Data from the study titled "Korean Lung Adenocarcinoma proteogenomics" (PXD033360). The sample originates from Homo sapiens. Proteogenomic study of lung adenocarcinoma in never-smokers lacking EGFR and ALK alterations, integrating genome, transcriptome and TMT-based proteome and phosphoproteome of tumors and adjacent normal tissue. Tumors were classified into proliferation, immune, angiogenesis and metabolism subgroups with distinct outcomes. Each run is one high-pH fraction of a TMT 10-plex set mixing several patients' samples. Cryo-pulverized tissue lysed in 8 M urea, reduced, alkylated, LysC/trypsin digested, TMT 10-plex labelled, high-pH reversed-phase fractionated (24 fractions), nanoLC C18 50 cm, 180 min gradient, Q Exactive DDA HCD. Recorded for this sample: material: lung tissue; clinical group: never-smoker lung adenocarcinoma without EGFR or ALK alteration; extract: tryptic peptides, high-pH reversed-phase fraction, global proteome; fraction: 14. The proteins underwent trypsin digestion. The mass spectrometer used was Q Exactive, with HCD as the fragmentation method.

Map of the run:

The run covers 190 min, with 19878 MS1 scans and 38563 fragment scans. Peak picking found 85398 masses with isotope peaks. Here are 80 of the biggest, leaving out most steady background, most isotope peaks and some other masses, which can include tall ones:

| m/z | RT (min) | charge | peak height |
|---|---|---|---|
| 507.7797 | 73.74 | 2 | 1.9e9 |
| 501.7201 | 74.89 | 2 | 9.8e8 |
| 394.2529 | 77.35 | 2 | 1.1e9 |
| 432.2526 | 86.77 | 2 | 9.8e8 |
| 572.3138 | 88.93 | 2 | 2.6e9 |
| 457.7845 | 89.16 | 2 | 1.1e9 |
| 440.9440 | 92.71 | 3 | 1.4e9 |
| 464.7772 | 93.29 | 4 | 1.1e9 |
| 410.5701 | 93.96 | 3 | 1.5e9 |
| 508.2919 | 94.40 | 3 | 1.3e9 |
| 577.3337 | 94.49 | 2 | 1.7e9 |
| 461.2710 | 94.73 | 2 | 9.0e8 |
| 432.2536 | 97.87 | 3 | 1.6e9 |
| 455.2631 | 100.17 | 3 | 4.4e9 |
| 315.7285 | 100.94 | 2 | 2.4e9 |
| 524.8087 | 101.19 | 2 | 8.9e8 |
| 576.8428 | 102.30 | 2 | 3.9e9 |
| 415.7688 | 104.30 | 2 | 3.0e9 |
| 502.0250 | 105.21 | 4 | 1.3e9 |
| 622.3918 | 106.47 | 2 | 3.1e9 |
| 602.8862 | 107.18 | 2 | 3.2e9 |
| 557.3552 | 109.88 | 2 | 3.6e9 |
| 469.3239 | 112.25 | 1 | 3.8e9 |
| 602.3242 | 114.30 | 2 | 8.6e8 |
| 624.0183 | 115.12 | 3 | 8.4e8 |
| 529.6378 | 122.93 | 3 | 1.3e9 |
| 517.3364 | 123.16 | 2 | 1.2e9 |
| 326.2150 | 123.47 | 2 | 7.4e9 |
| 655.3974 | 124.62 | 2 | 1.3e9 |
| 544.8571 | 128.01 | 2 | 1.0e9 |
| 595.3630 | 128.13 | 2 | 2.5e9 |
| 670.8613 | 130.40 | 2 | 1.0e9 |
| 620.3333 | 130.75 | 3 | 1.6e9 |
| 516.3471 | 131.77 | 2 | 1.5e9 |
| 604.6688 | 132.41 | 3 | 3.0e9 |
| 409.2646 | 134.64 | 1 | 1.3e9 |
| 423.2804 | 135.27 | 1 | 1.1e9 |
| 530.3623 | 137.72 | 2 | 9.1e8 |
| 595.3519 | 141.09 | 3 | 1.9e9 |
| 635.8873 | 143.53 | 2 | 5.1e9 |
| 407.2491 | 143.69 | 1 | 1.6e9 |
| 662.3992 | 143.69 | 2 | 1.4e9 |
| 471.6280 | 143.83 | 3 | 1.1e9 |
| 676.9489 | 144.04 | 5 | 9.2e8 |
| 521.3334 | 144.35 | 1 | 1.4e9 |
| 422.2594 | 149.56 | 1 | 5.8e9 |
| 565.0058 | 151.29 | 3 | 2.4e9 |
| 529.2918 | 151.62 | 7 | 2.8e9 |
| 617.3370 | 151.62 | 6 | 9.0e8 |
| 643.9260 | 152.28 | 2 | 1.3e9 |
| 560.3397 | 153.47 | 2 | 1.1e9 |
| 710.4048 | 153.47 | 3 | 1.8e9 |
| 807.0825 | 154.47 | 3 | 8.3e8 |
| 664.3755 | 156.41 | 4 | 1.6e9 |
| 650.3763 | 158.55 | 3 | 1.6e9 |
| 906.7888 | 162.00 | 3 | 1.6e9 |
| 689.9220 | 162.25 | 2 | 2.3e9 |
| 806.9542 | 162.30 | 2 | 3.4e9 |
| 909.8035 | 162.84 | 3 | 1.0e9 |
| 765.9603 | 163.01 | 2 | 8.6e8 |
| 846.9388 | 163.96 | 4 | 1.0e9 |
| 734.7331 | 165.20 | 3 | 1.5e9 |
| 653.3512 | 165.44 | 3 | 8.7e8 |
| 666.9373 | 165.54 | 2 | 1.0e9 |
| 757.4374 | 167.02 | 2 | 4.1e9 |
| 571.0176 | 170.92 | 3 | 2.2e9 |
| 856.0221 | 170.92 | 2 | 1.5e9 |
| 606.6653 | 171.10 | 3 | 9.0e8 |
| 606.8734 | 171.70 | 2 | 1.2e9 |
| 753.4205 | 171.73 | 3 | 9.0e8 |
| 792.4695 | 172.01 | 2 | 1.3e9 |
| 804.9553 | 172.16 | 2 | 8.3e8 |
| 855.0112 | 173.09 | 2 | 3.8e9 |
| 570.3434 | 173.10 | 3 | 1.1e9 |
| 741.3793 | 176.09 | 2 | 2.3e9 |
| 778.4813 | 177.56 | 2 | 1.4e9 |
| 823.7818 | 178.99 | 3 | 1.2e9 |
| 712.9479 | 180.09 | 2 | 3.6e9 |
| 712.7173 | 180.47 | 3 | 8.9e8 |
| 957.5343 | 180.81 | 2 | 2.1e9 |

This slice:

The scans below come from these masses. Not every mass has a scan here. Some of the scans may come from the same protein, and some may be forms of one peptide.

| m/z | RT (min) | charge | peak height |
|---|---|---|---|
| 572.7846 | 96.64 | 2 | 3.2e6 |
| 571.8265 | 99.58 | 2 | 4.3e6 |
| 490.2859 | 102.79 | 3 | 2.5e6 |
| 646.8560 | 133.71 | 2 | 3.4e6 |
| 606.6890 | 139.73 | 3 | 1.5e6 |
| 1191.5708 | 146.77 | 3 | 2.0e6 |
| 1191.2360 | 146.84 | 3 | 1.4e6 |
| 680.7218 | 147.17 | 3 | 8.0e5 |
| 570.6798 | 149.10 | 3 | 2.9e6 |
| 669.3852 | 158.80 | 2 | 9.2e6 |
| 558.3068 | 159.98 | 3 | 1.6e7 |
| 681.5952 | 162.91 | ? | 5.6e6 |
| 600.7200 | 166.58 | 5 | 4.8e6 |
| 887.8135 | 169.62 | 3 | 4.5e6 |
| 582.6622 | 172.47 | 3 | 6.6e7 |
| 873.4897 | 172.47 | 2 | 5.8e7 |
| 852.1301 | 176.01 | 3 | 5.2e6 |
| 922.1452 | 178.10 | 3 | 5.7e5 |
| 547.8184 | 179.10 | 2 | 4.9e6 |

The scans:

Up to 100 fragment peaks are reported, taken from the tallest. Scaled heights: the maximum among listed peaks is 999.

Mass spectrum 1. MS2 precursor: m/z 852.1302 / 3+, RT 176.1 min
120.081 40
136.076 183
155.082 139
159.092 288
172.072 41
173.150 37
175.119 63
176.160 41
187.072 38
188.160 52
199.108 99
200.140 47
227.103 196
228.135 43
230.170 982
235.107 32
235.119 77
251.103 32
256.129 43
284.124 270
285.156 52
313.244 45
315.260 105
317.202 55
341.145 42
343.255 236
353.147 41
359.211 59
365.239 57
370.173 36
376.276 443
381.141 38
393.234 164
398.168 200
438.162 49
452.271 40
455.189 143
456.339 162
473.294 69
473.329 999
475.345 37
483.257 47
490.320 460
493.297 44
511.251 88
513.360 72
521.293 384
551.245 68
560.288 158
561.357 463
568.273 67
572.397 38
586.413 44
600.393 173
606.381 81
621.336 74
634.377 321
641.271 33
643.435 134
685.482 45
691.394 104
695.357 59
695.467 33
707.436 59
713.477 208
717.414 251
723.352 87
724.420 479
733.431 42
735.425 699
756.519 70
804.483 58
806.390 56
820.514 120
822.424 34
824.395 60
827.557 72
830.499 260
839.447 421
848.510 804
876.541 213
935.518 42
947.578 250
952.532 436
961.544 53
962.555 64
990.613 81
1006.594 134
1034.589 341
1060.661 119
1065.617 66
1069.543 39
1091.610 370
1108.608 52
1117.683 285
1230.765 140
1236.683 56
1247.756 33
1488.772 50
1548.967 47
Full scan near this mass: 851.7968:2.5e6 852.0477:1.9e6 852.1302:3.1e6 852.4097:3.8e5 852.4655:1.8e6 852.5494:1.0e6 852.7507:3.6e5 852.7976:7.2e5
Peak annotations: 136.076 [immonium Y] | 155.082 [internal GP] | 159.092 [immonium W] | 172.072 [internal GN] | 187.072 [internal EG] | 199.108 [internal PE-CO] | 200.140 [internal NI-CO] | 227.103 [internal PE] | 228.135 [internal NI] | 230.170 [whole tag] | 235.107 [internal YA] | 284.124 [internal GPE] | 285.156 [internal GNI] | 341.145 [internal GPEG] | 365.239 [a1] | 376.276 [y1] | 393.234 [b1] | 398.168 [internal PEGN] | 473.294 [y2-NH3] | 490.320 [y2] | 493.297 [a2] | 511.251 [internal PEGNI] | 521.293 [b2] | 561.357 [y3] | 606.381 [a3] | 634.377 [b3] | 717.414 [b4-H2O] | 724.420 [y4] | 735.425 [b4] | 820.514 [a5] | 822.424 [y5-NH3] | 830.499 [b5-H2O] | 839.447 [y5] | 848.510 [b5] | 952.532 [y6] | 1006.594 [a6] | 1034.589 [b6] | 1065.617 [y7] | 1091.610 [b7] | 1236.683 [y9] | 1488.772 [b11]
Proposed peptide: [+229.1629]-YQLTLWGPEGNILDYANK[+229.1629] selected as M+1, 0.99
Source protein: Alpha-N-acetylglucosaminidase (NAGLU, P54802)

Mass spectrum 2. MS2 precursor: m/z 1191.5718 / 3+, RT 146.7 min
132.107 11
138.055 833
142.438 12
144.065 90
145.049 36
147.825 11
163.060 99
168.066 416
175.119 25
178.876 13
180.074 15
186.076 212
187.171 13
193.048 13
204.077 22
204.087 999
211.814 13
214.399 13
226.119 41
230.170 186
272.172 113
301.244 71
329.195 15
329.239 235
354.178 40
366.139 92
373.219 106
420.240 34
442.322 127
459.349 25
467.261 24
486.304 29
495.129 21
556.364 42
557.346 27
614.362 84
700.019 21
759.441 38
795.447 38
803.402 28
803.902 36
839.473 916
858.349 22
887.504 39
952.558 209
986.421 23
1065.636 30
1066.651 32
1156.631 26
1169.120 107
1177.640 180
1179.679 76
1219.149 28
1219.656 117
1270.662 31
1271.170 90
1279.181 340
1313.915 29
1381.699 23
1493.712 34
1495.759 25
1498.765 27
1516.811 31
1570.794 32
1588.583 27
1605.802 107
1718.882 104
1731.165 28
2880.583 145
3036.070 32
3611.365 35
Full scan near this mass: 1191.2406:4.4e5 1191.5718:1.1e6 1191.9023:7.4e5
Peak annotations: 138.055 [ox HexNAc fragment] | 144.065 [ox HexNAc fragment] | 168.066 [ox HexNAc-2H2O] | 175.119 [y1] | 186.076 [ox HexNAc-H2O] | 204.087 [ox HexNAc] | 226.119 [internal PQ] | 230.170 [whole tag] | 272.172 [y2] | 301.244 [a1] | 329.239 [b1] | 354.178 [internal PQQ] | 366.139 [ox HexHexNAc] | 373.219 [y3] | 420.240 [y7(2+)] | 442.322 [b2] | 467.261 [internal LPQQ] | 486.304 [y4] | 556.364 [b3] | 614.362 [y5] | 839.473 [y7] | 952.558 [y8] | 1065.636 [y9] | 1177.640 [Y0(2+)] | 1179.679 [y10] | 1279.181 [Y1(2+)] | 1498.765 [b11-NH3]
Proposed peptide: [+229.1629]-VIN[+1216.4229]QTTC[+57.0215]ENLLPQQITPR selected as M+2, 0.90
Source protein: Suppressor of tumorigenicity 14 protein (ST14, Q9Y5Y6)

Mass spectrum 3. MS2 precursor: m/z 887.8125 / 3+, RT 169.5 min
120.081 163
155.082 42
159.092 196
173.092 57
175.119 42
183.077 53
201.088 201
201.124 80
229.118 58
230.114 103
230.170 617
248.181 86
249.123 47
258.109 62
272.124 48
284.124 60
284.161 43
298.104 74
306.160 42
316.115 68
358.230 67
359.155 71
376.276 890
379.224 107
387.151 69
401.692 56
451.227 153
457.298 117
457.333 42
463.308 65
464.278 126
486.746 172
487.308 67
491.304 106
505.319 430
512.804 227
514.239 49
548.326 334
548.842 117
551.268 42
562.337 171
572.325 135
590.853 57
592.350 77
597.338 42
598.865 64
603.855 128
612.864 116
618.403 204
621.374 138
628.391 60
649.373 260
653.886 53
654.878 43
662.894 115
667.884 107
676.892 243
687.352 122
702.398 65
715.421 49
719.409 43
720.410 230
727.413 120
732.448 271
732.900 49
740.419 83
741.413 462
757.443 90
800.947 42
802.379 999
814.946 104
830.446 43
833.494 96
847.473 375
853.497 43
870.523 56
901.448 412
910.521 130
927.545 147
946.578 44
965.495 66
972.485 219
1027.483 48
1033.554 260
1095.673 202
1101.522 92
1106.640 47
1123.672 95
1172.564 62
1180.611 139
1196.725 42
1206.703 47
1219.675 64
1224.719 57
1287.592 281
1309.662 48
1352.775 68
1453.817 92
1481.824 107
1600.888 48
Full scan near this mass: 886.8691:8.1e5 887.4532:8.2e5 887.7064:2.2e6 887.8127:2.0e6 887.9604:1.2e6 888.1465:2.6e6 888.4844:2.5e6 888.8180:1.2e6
Peak annotations: 120.081 [immonium F] | 155.082 [internal GP] | 159.092 [immonium W] | 201.124 [internal VT] | 230.114 [internal TQ] | 230.170 [whole tag] | 258.109 [internal QE] | 359.155 [internal TQE] | 376.276 [y1] | 379.224 [b4(2+)] | 464.278 [b6(2+)] | 487.308 [y2-H2O] | 505.319 [y2] | 512.804 [b7(2+)] | 562.337 [b8(2+)] | 603.855 [b9-H2O(2+)] | 612.864 [b9(2+)] | 618.403 [y3] | 628.391 [b3] | 667.884 [b10-H2O(2+)] | 676.892 [b10(2+)] | 715.421 [y4-NH3] | 732.448 [y4] | 732.900 [b11-NH3(2+)] | 740.419 [b4-NH3] | 741.413 [b11(2+)] | 757.443 [b4] | 814.946 [b12(2+)] | 830.446 [y5-NH3] | 847.473 [y5] | 853.497 [b5-NH3] | 870.523 [b5] | 910.521 [b6-NH3] | 927.545 [b6] | 965.495 [b14(2+)] | 1033.554 [y6] | 1095.673 [a8] | 1106.640 [b8-NH3] | 1123.672 [b8] | 1180.611 [y7] | 1196.725 [a9] | 1206.703 [b9-H2O] | 1224.719 [b9] | 1309.662 [y8] | 1352.775 [b10] | 1453.817 [a11] | 1481.824 [b11]
Proposed peptide: [+229.1629]-LREQ[+0.9840]LGPVTQEFWDNLEK[+229.1629], 0.95
Source protein: Apolipoprotein A-I (APOA1, P02647)

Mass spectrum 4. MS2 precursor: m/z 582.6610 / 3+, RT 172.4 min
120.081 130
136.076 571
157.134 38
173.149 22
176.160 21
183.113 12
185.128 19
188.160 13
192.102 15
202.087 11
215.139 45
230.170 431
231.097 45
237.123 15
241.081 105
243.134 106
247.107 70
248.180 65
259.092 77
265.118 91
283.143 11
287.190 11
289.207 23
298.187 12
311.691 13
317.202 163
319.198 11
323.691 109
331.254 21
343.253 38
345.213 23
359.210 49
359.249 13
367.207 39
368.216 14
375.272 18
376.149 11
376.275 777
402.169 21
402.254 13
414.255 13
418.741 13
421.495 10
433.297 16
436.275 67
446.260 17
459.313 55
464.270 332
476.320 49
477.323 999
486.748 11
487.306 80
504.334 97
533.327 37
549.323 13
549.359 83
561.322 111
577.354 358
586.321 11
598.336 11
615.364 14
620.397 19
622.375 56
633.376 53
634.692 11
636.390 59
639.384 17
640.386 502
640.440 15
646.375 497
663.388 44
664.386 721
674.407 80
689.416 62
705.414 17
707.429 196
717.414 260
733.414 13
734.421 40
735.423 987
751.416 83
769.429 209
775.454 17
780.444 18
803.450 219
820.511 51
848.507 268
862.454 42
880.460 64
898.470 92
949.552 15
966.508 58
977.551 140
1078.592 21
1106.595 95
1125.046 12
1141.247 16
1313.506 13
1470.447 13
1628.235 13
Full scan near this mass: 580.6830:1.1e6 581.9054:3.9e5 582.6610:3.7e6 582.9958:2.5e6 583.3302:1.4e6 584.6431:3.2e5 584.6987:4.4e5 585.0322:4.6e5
Peak annotations: 120.081 [immonium F] | 136.076 [immonium Y] | 157.134 [internal AL-CO] | 185.128 [internal AL] | 215.139 [internal LE-CO] | 230.170 [whole tag] | 231.097 [internal EE-CO] | 237.123 [internal YT-CO] | 241.081 [internal EE-H2O] | 243.134 [internal LE] | 247.107 [internal YT-H2O] | 259.092 [internal EE] | 265.118 [internal YT] | 289.207 [a1] | 311.691 [y3-H2O(2+)] | 317.202 [b1] | 359.249 [y1-NH3] | 376.275 [y1] | 436.275 [a2] | 446.260 [b2-H2O] | 459.313 [y2-H2O] | 464.270 [b2] | 477.323 [y2] | 549.359 [a3] | 577.354 [b3] | 622.375 [y3-H2O] | 636.390 [a4] | 640.386 [y3] | 646.375 [b4-H2O] | 664.386 [b4] | 707.429 [a5] | 717.414 [b5-H2O] | 735.423 [b5] | 751.416 [y4-H2O] | 769.429 [y4] | 820.511 [a6] | 848.507 [b6] | 880.460 [y5-H2O] | 898.470 [y5] | 949.552 [a7] | 977.551 [b7] | 1078.592 [a8] | 1106.595 [b8]
Proposed peptide: [+229.1629]-SFLSALEEYTK[+229.1629], 0.99
Source protein: Apolipoprotein A-I (APOA1, P02647)

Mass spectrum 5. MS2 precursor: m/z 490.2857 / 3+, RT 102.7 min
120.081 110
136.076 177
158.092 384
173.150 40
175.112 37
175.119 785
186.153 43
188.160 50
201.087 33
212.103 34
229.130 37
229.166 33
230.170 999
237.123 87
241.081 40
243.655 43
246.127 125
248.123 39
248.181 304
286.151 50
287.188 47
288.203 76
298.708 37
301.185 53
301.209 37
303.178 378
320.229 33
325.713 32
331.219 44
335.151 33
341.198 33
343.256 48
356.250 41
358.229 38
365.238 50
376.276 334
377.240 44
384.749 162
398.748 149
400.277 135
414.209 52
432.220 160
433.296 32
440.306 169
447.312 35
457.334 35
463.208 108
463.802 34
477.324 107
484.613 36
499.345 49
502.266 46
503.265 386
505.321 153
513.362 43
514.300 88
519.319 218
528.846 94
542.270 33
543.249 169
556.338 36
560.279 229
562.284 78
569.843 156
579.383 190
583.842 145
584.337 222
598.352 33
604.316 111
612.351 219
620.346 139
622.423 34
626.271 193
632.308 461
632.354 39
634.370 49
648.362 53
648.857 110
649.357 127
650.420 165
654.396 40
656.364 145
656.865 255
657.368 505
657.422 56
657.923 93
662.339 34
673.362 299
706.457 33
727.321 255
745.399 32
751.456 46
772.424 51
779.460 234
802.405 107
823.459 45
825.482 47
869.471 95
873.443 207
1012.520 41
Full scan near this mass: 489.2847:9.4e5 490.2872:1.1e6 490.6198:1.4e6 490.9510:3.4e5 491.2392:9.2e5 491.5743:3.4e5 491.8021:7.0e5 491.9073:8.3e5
Peak annotations: 158.092 [y1-NH3] | 175.119 [y1] | 229.130 [y2-NH3] | 230.170 [whole tag] | 286.151 [y3-NH3] | 298.708 [b3(2+)] | 303.178 [y3] | 325.713 [b4-NH3(2+)] | 398.748 [b5(2+)] | 414.209 [y4-H2O] | 432.220 [y4] | 440.306 [b2] | 484.613 [p-NH3(3+)] | 519.319 [b7(2+)] | 542.270 [y5-H2O] | 543.249 [y5-NH3] | 560.279 [y5] | 579.383 [b3-NH3] | 583.842 [b8(2+)] | 612.351 [b9(2+)] | 650.420 [b4-NH3] | 673.362 [y6] | 779.460 [b5-NH3] | 802.405 [y7] | 873.443 [y8] | 1012.520 [y9-NH3]
Proposed peptide: [+229.1629]-PLRAELQEGAR, 0.99
Source protein: Apolipoprotein A-I (APOA1, P02647)

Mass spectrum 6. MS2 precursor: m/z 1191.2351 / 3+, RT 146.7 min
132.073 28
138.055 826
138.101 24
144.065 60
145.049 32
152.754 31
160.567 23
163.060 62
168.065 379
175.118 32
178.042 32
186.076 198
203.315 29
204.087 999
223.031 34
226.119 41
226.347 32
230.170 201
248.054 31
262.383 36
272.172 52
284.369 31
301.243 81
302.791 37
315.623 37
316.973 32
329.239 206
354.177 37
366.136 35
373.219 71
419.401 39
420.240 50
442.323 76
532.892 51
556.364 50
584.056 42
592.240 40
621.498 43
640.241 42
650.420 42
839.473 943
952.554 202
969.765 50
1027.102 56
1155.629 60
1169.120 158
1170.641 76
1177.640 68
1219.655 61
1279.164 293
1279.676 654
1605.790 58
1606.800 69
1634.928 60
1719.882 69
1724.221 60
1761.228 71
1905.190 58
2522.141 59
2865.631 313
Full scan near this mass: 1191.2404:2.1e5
Peak annotations: no ion series assigned
Proposed peptide: no reliable match

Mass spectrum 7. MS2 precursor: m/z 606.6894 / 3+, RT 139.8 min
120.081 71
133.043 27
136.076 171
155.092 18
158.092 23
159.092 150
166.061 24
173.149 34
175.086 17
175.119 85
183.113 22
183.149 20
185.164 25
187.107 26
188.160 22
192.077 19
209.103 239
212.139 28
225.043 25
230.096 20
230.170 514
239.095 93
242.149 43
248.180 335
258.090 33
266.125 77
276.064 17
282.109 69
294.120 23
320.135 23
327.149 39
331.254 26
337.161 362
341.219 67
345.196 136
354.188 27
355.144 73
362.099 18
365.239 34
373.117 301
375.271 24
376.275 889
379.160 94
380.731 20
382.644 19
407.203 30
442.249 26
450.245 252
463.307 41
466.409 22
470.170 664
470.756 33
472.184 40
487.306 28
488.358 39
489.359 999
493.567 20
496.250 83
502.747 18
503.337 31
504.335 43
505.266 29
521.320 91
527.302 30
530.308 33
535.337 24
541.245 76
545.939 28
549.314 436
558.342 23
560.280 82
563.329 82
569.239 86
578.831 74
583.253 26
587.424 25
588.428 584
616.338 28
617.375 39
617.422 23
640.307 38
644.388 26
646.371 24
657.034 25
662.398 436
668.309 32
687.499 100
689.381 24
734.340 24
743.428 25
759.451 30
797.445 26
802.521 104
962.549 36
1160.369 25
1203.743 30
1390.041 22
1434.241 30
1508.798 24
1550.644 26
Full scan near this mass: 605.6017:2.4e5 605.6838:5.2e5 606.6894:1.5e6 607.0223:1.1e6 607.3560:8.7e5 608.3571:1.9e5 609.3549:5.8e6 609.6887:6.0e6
Peak annotations: 133.043 [immonium C(cam)] | 209.103 [b2] | 230.096 [internal PC[+57.0215]-CO] | 230.170 [whole tag] | 242.149 [internal QL] | 258.090 [internal PC[+57.0215]] | 266.125 [internal HQ] | 276.064 [internal C[+57.0215]D] | 320.135 [b3-NH3] | 337.161 [b3] | 341.219 [internal QLV] | 355.144 [internal PPC[+57.0215]] | 373.117 [internal PC[+57.0215]D] | 376.275 [y1] | 450.245 [b4] | 470.170 [internal PPC[+57.0215]D] | 472.184 [internal PC[+57.0215]DV] | 489.359 [y2] | 521.320 [a5] | 530.308 [y7(2+)] | 549.314 [b5] | 569.239 [internal PPC[+57.0215]DV] | 578.831 [y8(2+)] | 588.428 [y3] | 644.388 [b6-H2O] | 662.398 [b6] | 668.309 [internal PPC[+57.0215]DVV] | 687.499 [y4] | 759.451 [b7] | 802.521 [y5] | 962.549 [y6]
Proposed peptide: AHQLVLPPC[+57.0215]DVVIK[+229.1629], 0.99
Source protein: Constitutive coactivator of PPAR-gamma-like protein 1 (FAM120A, Q9NZB2) (or a close relative)

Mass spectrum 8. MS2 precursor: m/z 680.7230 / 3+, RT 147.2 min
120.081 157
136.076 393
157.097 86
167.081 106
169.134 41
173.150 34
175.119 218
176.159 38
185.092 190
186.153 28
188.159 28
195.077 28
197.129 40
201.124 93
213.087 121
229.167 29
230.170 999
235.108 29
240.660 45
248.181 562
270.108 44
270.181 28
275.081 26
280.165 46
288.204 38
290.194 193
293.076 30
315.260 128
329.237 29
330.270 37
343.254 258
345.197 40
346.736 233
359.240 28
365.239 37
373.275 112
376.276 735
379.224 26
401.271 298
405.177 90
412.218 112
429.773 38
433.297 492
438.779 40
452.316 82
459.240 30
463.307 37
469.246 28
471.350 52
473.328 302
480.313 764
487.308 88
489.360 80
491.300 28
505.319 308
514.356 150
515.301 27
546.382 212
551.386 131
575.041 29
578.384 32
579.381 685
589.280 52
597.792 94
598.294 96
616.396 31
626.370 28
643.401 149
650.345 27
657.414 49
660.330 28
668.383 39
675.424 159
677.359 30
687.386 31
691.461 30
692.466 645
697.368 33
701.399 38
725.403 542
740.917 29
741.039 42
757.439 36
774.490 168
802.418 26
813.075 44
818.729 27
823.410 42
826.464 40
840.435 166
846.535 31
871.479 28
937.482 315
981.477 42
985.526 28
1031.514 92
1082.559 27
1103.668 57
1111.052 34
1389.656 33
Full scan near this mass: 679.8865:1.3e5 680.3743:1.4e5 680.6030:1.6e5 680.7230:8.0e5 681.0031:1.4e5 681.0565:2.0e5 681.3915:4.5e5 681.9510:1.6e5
Peak annotations: 136.076 [immonium Y] | 157.097 [internal PS-CO] | 167.081 [internal PS-H2O] | 185.092 [internal PS] | 201.124 [internal SL] | 213.087 [internal PD] | 230.170 [whole tag] | 240.660 [b2(2+)] | 270.108 [internal PDG] | 290.194 [b3(2+)] | 315.260 [a1] | 343.254 [b1] | 346.736 [b4(2+)] | 376.276 [y1] | 412.218 [internal PSLN] | 429.773 [b6-H2O(2+)] | 438.779 [b6(2+)] | 452.316 [a2] | 469.246 [y6(2+)] | 480.313 [b2] | 487.308 [y2-H2O] | 505.319 [y2] | 551.386 [a3] | 579.381 [b3] | 668.383 [y3] | 692.466 [b4] | 725.403 [y4] | 823.410 [y5-NH3] | 840.435 [y5] | 937.482 [y6] | 1103.668 [b8]
Proposed peptide: [+229.1629]-IHVLPSLNPDGYEK[+229.1629], 0.99
Source protein: Inactive carboxypeptidase-like protein X2 (CPXM2, Q8N436)

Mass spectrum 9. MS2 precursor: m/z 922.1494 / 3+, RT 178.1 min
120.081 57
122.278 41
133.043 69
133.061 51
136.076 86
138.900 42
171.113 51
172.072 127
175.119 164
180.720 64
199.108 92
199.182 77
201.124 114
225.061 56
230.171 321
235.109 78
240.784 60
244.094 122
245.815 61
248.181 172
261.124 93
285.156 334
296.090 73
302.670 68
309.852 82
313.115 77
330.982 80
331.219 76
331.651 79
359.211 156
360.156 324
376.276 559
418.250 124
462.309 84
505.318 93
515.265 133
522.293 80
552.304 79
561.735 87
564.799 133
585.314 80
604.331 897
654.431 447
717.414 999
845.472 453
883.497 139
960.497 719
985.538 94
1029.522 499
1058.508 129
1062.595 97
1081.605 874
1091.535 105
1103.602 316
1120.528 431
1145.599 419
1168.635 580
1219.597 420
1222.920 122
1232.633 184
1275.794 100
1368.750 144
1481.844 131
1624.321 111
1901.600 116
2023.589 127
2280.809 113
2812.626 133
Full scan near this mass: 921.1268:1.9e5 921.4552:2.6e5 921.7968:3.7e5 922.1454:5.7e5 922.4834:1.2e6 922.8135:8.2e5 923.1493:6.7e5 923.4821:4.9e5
Peak annotations: 133.043 [immonium C(cam)] | 175.119 [y1] | 230.171 [whole tag] | 331.219 [b1] | 418.250 [b2] | 515.265 [internal SWLQ] | 604.331 [b3] | 654.431 [y6-CH4SO] | 717.414 [b4] | 845.472 [b5] | 883.497 [y8-CH4SO] | 960.497 [b6] | 1081.605 [y10-CH4SO] | 1120.528 [b7] | 1145.599 [y10] | 1168.635 [y11-CH4SO] | 1219.597 [b8] | 1232.633 [y11] | 1368.750 [y13-CH4SO]
Proposed peptide: [+229.1629]-TSWLQDC[+57.0215]VLSLSPTNDLM[+15.9949]VIAR, 0.99
Source protein: Rab3 GTPase-activating protein non-catalytic subunit (RAB3GAP2, Q9H2M9)

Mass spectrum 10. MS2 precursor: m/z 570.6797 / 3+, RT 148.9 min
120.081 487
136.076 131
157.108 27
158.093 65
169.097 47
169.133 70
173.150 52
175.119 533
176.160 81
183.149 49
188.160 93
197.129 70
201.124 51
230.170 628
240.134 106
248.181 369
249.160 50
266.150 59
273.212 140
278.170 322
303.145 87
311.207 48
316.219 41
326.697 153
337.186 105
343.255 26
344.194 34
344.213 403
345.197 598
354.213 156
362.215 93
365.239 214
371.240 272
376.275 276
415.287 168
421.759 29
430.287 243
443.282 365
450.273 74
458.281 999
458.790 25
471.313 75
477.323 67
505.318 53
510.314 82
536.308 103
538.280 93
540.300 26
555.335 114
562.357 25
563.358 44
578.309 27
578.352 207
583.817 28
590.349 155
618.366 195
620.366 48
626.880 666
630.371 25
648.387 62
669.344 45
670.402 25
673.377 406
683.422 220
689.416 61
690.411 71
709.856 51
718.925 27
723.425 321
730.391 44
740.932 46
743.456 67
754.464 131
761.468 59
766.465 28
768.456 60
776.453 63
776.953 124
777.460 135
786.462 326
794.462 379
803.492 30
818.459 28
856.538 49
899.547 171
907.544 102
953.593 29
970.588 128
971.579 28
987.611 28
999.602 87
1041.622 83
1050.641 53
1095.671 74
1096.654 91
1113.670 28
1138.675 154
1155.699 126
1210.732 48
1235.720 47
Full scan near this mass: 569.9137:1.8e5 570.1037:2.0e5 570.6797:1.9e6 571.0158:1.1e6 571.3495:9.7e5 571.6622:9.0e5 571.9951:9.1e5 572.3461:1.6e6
Peak annotations: 136.076 [immonium Y] | 157.108 [y1-H2O] | 158.093 [y1-NH3] | 169.097 [internal PA] | 169.133 [internal PV-CO] | 175.119 [y1] | 197.129 [internal PV] | 230.170 [whole tag] | 240.134 [internal PAA] | 266.150 [internal PPA] | 337.186 [internal PPAA] | 345.197 [b1] | 354.213 [y3-NH3] | 371.240 [y3] | 430.287 [a2] | 450.273 [y7-NH3(2+)] | 458.281 [b2] | 458.790 [y7(2+)] | 510.314 [y4-NH3] | 555.335 [b3] | 563.358 [internal PPAALL] | 578.352 [y10(2+)] | 618.366 [y11-NH3(2+)] | 626.880 [y11(2+)] | 670.402 [b10(2+)] | 673.377 [y5-NH3] | 683.422 [y12(2+)] | 690.411 [y5] | 718.925 [b11(2+)] | 723.425 [b5] | 766.465 [a6] | 768.456 [b12(2+)] | 776.453 [b6-H2O] | 786.462 [y6-NH3] | 794.462 [b6] | 803.492 [y6] | 899.547 [y7-NH3] | 907.544 [b7] | 970.588 [y8-NH3] | 987.611 [y8] | 1041.622 [y9-NH3] | 1138.675 [y10-NH3] | 1155.699 [y10] | 1235.720 [y11-NH3]
Proposed peptide: [+229.1629]-DLPPAALLYRPVR, 0.99
Source protein: Constitutive coactivator of PPAR-gamma-like protein 1 (FAM120A, Q9NZB2)

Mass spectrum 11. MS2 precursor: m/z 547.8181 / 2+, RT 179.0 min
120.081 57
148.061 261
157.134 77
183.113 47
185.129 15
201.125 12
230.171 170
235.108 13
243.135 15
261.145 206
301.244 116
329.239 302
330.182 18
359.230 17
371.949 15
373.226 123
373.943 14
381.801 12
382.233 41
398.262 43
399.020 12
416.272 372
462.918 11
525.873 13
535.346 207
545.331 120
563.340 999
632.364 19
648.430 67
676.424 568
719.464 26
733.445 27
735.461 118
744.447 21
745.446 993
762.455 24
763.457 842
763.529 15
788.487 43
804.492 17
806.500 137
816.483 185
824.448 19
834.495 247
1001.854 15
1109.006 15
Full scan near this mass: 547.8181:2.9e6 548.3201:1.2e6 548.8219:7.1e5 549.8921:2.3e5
Peak annotations: 120.081 [immonium F] | 148.061 [y1] | 157.134 [internal AL-CO] | 183.113 [internal LS-H2O] | 185.129 [internal AL] | 201.125 [internal LS] | 230.171 [whole tag] | 235.108 [internal SF] | 243.135 [y2-H2O] | 261.145 [y2] | 301.244 [a1] | 329.239 [b1] | 398.262 [b2-H2O] | 416.272 [b2] | 535.346 [a3] | 545.331 [b3-H2O] | 563.340 [b3] | 648.430 [a4] | 676.424 [b4] | 735.461 [a5] | 745.446 [b5-H2O] | 763.457 [b5] | 806.500 [a6] | 816.483 [b6-H2O] | 834.495 [b6]
Proposed peptide: [+229.1629]-VSFLSALE, 0.99
Source protein: Apolipoprotein A-I (APOA1, P02647)

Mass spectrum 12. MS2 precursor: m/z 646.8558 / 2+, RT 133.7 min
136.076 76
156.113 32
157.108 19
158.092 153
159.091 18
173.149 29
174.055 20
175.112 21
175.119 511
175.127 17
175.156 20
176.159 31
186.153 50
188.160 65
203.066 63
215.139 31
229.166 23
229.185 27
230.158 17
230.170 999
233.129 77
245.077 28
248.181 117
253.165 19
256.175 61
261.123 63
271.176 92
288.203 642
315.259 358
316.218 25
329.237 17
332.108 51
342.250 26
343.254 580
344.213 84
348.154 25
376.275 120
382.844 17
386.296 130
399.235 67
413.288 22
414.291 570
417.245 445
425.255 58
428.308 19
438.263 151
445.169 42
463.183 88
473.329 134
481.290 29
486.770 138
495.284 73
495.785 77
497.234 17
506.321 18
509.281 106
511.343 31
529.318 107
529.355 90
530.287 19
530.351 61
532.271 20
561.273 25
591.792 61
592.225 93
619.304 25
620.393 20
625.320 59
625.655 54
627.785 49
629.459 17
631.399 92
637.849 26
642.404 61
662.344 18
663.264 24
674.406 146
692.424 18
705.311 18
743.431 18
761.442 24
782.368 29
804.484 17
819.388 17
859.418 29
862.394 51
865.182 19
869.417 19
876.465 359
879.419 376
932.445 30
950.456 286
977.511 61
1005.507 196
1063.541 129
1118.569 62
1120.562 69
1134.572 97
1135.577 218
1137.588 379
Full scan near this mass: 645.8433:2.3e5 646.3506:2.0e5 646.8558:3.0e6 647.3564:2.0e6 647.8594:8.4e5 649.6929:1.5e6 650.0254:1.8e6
Peak annotations: 136.076 [immonium Y] | 157.108 [y1-H2O] | 158.092 [y1-NH3] | 175.119 [y1] | 203.066 [internal SD] | 230.170 [whole tag] | 233.129 [internal PY-CO] | 245.077 [internal DE] | 261.123 [internal PY] | 271.176 [y2-NH3] | 288.203 [y2] | 315.259 [a1] | 332.108 [internal SDE] | 343.254 [b1] | 348.154 [internal PYS] | 386.296 [a2] | 399.235 [y3-H2O] | 414.291 [b2] | 417.245 [y3] | 463.183 [internal PYSD] | 511.343 [b3] | 532.271 [y4] | 592.225 [internal PYSDE] | 619.304 [y5] | 637.849 [p-H2O(2+)] | 674.406 [b4] | 705.311 [internal PYSDEL] | 743.431 [b5-H2O] | 761.442 [b5] | 782.368 [y6] | 862.394 [y7-NH3] | 876.465 [b6] | 879.419 [y7] | 932.445 [y8-H2O] | 950.456 [y8] | 977.511 [a7] | 1005.507 [b7]
Proposed peptide: [+229.1629]-LAPYSDELR, 0.99
Source protein: Apolipoprotein A-I (APOA1, P02647)

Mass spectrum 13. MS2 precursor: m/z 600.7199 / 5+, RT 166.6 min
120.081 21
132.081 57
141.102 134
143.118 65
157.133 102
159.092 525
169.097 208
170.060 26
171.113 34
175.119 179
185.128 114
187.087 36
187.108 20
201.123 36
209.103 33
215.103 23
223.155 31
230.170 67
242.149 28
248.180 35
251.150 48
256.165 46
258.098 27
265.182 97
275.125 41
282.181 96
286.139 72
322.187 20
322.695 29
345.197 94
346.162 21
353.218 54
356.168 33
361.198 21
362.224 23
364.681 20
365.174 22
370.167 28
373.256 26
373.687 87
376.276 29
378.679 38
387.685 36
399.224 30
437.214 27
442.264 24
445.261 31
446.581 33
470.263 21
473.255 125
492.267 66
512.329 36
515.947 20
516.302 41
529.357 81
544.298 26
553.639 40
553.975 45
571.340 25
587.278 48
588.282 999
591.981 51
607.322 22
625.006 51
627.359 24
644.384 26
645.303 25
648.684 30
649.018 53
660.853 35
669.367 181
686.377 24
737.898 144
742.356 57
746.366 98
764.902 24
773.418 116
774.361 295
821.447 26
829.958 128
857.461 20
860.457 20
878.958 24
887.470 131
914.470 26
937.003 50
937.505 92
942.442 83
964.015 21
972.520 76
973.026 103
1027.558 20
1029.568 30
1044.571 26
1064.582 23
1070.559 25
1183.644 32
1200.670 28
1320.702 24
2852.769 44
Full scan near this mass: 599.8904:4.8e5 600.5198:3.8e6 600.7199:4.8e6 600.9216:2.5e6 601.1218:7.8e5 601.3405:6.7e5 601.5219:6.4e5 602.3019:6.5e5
Peak annotations: 141.102 [internal PA-CO] | 143.118 [internal AV-CO] | 157.133 [internal AL-CO] | 159.092 [immonium W] | 169.097 [internal PA] | 171.113 [internal AV] | 175.119 [y1] | 185.128 [internal AL] | 187.108 [internal VS] | 209.103 [internal AH] | 215.103 [internal VD] | 223.155 [internal HL-CO] | 230.170 [whole tag] | 242.149 [internal LQ] | 251.150 [internal HL] | 256.165 [internal ALA] | 265.182 [y4(2+)] | 275.125 [internal HH] | 282.181 [internal PAL] | 286.139 [internal AVD] | 322.187 [internal LAH] | 322.695 [y5(2+)] | 345.197 [b1] | 346.162 [internal AHH] | 353.218 [internal PALA] | 399.224 [internal LAVD] | 437.214 [internal DLAH] | 445.261 [a2] | 446.581 [y11(3+)] | 473.255 [b2] | 492.267 [y12(3+)] | 512.329 [y4-NH3] | 515.947 [y13(3+)] | 529.357 [y4] | 544.298 [y9(2+)] | 553.639 [y14(3+)] | 553.975 [y14(3+) iso1] | 588.282 [b3] | 591.981 [y15(3+)] | 625.006 [y16(3+)] | 627.359 [y5-NH3] | 644.384 [y5] | 648.684 [y17(3+)] | 649.018 [y17(3+) iso1] | 660.853 [y11-NH3(2+)] | 669.367 [y11(2+)] | 686.377 [y18(3+)] | 737.898 [y12(2+)] | 746.366 [a4] | 764.902 [y13-NH3(2+)] | 774.361 [b4] | 821.447 [y14-NH3(2+)] | 829.958 [y14(2+)] | 860.457 [y7] | 878.958 [y15-NH3(2+)] | 887.470 [y15(2+)] | 937.003 [y16(2+)] | 937.505 [y16(2+) iso1] | 942.442 [b6] | 964.015 [y17-NH3(2+)] | 972.520 [y17(2+)] | 973.026 [y17(2+) iso1] | 1064.582 [y19(2+)] | 1070.559 [y9-NH3] | 1183.644 [y10-NH3] | 1200.670 [y10] | 1320.702 [y11-NH3]
Proposed peptide: [+229.1629]-DQDWPALAVDLAHHLQVSEDVVRR selected as M+1, 0.99
Source protein: Rab3 GTPase-activating protein non-catalytic subunit (RAB3GAP2, Q9H2M9)

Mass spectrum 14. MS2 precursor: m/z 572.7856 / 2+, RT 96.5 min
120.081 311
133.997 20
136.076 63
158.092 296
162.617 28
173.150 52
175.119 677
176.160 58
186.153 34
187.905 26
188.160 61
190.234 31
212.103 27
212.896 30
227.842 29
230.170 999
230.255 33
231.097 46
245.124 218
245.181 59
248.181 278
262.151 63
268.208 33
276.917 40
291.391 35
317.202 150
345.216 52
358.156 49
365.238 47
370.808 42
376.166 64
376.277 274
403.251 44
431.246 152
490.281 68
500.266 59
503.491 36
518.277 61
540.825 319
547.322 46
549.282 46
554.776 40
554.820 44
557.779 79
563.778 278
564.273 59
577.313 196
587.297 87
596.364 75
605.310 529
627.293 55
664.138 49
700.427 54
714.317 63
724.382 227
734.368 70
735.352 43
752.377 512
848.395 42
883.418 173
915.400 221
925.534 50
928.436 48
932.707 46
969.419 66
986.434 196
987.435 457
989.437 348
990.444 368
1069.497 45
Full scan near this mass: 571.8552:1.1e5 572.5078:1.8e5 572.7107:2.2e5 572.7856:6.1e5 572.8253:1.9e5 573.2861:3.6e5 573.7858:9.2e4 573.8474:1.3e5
Peak annotations: 120.081 [immonium F] | 158.092 [y1-NH3] | 175.119 [y1] | 230.170 [whole tag] | 245.124 [y2-NH3] | 262.151 [y2] | 317.202 [b1] | 376.166 [y3-NH3] | 403.251 [a2] | 431.246 [b2] | 490.281 [a3] | 500.266 [b3-H2O] | 518.277 [b3] | 563.778 [p-H2O(2+)] | 564.273 [p-NH3(2+)] | 577.313 [a4] | 587.297 [b4-H2O] | 605.310 [b4] | 627.293 [y5] | 714.317 [y6] | 724.382 [a5] | 734.368 [b5-H2O] | 735.352 [b5-NH3] | 752.377 [b5] | 883.418 [b6]
Proposed peptide: [+229.1629]-SNSSFMSR, 0.99
Source protein: Extended synaptotagmin-1 (ESYT1, Q9BSJ8)

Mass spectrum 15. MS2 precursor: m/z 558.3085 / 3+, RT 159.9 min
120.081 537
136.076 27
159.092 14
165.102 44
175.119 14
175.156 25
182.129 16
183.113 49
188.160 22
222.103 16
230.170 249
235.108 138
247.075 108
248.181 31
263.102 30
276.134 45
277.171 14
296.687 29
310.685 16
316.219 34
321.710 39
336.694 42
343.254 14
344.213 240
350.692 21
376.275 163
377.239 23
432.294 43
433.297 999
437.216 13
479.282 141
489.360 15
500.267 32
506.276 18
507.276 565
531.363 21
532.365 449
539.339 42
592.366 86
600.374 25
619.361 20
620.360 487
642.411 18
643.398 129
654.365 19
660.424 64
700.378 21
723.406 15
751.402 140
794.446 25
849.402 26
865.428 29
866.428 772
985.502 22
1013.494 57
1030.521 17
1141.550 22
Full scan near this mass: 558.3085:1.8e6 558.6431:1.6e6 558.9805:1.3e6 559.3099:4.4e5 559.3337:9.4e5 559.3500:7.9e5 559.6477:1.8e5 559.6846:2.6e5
Peak annotations: 120.081 [immonium F] | 136.076 [immonium Y] | 230.170 [whole tag] | 235.108 [internal DF-CO] | 247.075 [internal MD] | 263.102 [internal DF] | 276.134 [internal FQ] | 316.219 [a1] | 344.213 [b1] | 376.275 [y1] | 433.297 [y2] | 479.282 [a2] | 507.276 [b2] | 532.365 [y3] | 592.366 [a3] | 620.360 [b3] | 642.411 [y4-H2O] | 643.398 [y4-NH3] | 660.424 [y4] | 723.406 [a4] | 751.402 [b4] | 849.402 [b5-NH3] | 866.428 [b5] | 985.502 [a6] | 1013.494 [b6] | 1141.550 [b7]
Proposed peptide: [+229.1629]-NYIMDFQVGK[+229.1629], 0.99
Source protein: Retinol-binding protein 1 (RBP1, P09455)

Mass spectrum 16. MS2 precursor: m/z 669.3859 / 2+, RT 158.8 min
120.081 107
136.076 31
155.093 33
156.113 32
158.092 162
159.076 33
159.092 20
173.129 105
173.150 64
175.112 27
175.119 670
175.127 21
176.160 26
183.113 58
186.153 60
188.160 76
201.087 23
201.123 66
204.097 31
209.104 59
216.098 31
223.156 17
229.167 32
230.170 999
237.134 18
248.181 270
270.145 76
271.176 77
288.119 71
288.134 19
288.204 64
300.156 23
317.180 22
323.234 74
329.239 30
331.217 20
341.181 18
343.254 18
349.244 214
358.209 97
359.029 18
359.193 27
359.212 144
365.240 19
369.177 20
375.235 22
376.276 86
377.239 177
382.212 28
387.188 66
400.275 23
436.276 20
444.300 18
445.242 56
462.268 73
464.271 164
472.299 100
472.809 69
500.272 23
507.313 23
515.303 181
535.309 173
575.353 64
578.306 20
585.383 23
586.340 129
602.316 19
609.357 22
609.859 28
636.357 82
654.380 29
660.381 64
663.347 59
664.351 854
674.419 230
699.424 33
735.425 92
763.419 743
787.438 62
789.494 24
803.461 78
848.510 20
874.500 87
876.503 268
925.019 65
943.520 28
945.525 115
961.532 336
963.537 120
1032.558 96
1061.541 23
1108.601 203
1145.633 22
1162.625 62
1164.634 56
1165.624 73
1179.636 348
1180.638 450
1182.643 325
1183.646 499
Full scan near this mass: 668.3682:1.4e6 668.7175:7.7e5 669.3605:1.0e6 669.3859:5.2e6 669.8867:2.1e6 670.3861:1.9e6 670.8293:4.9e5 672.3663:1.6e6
Peak annotations: 120.081 [immonium F] | 158.092 [y1-NH3] | 159.076 [internal SA] | 173.129 [internal LS-CO] | 175.119 [y1] | 183.113 [internal LS-H2O] | 201.087 [internal AE] | 201.123 [internal LS] | 230.170 [whole tag] | 271.176 [y2-NH3] | 288.119 [internal SAE] | 288.204 [y2] | 300.156 [internal AEV] | 349.244 [a1] | 358.209 [y3-NH3] | 375.235 [y3] | 377.239 [b1] | 387.188 [internal SAEV] | 436.276 [a2] | 445.242 [y4-NH3] | 462.268 [y4] | 464.271 [b2] | 507.313 [a3] | 535.309 [b3] | 575.353 [y5] | 636.357 [a4] | 660.381 [p-H2O(2+)] | 664.351 [b4] | 674.419 [y6] | 735.425 [a5] | 763.419 [b5] | 803.461 [y7] | 848.510 [a6] | 874.500 [y8] | 876.503 [b6] | 943.520 [y9-H2O] | 945.525 [b7-H2O] | 961.532 [y9] | 963.537 [b7] | 1032.558 [b8-H2O] | 1145.633 [b9-H2O]
Proposed peptide: [+229.1629]-FSAEVLSSLR, 0.99
Source protein: NLR family member X1 (NLRX1, Q86UT6)

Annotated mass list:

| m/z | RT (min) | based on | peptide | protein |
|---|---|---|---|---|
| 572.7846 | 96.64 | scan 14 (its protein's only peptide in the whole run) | [+229.1629]-SNSSFMSR | ESYT1 (rests on one peptide) |
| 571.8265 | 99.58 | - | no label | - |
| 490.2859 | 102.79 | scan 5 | [+229.1629]-PLRAELQEGAR | APOA1 |
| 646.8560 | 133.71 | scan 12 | [+229.1629]-LAPYSDELR | APOA1 |
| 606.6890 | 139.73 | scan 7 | AHQLVLPPC[+57.0215]DVVIK[+229.1629] | FAM120A (or a close relative) |
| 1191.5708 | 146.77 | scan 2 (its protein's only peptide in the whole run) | [+229.1629]-VIN[+1216.4229]QTTC[+57.0215]ENLLPQQITPR selected as M+2 | ST14 (rests on one peptide) |
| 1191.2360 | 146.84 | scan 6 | no label | - |
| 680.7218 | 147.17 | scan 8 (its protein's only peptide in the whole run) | [+229.1629]-IHVLPSLNPDGYEK[+229.1629] | CPXM2 (rests on one peptide) |
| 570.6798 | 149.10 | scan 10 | [+229.1629]-DLPPAALLYRPVR | FAM120A |
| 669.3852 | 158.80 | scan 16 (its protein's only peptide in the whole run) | [+229.1629]-FSAEVLSSLR | NLRX1 (rests on one peptide) |
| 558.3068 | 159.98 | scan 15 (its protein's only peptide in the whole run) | [+229.1629]-NYIMDFQVGK[+229.1629] | RBP1 (rests on one peptide) |
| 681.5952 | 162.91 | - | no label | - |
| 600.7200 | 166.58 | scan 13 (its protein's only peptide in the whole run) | [+229.1629]-DQDWPALAVDLAHHLQVSEDVVRR selected as M+1 | RAB3GAP2 (rests on one peptide) |
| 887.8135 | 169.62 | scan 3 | [+229.1629]-LREQ[+0.9840]LGPVTQEFWDNLEK[+229.1629] | APOA1 |
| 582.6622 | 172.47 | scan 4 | [+229.1629]-SFLSALEEYTK[+229.1629] | APOA1 |
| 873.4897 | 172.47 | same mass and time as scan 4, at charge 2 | [+229.1629]-SFLSALEEYTK[+229.1629] | APOA1 |
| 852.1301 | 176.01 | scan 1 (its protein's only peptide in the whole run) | [+229.1629]-YQLTLWGPEGNILDYANK[+229.1629] selected as M+1 | NAGLU (rests on one peptide) |
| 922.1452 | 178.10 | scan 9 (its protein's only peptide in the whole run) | [+229.1629]-TSWLQDC[+57.0215]VLSLSPTNDLM[+15.9949]VIAR | RAB3GAP2 (rests on one peptide) |
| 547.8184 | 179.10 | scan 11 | [+229.1629]-VSFLSALE | APOA1 |

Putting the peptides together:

- Scans 3, 4, 5, 11 and 12: 5 peptides of Apolipoprotein A-I (APOA1, P02647). These scans cover residues 84-101, 145-155, 187-195 and 251-262 of its 267 residues.
- Scans 7 and 10: 2 peptides of Constitutive coactivator of PPAR-gamma-like protein 1 (FAM120A, Q9NZB2). These scans cover residues 271-284 and 594-606 of its 1118 residues. 1 of the peptides could also come from a close relative.
- Scans 9 and 13: 2 peptides of Rab3 GTPase-activating protein non-catalytic subunit (RAB3GAP2, Q9H2M9). These scans cover residues 72-93 and 1249-1272 of its 1393 residues.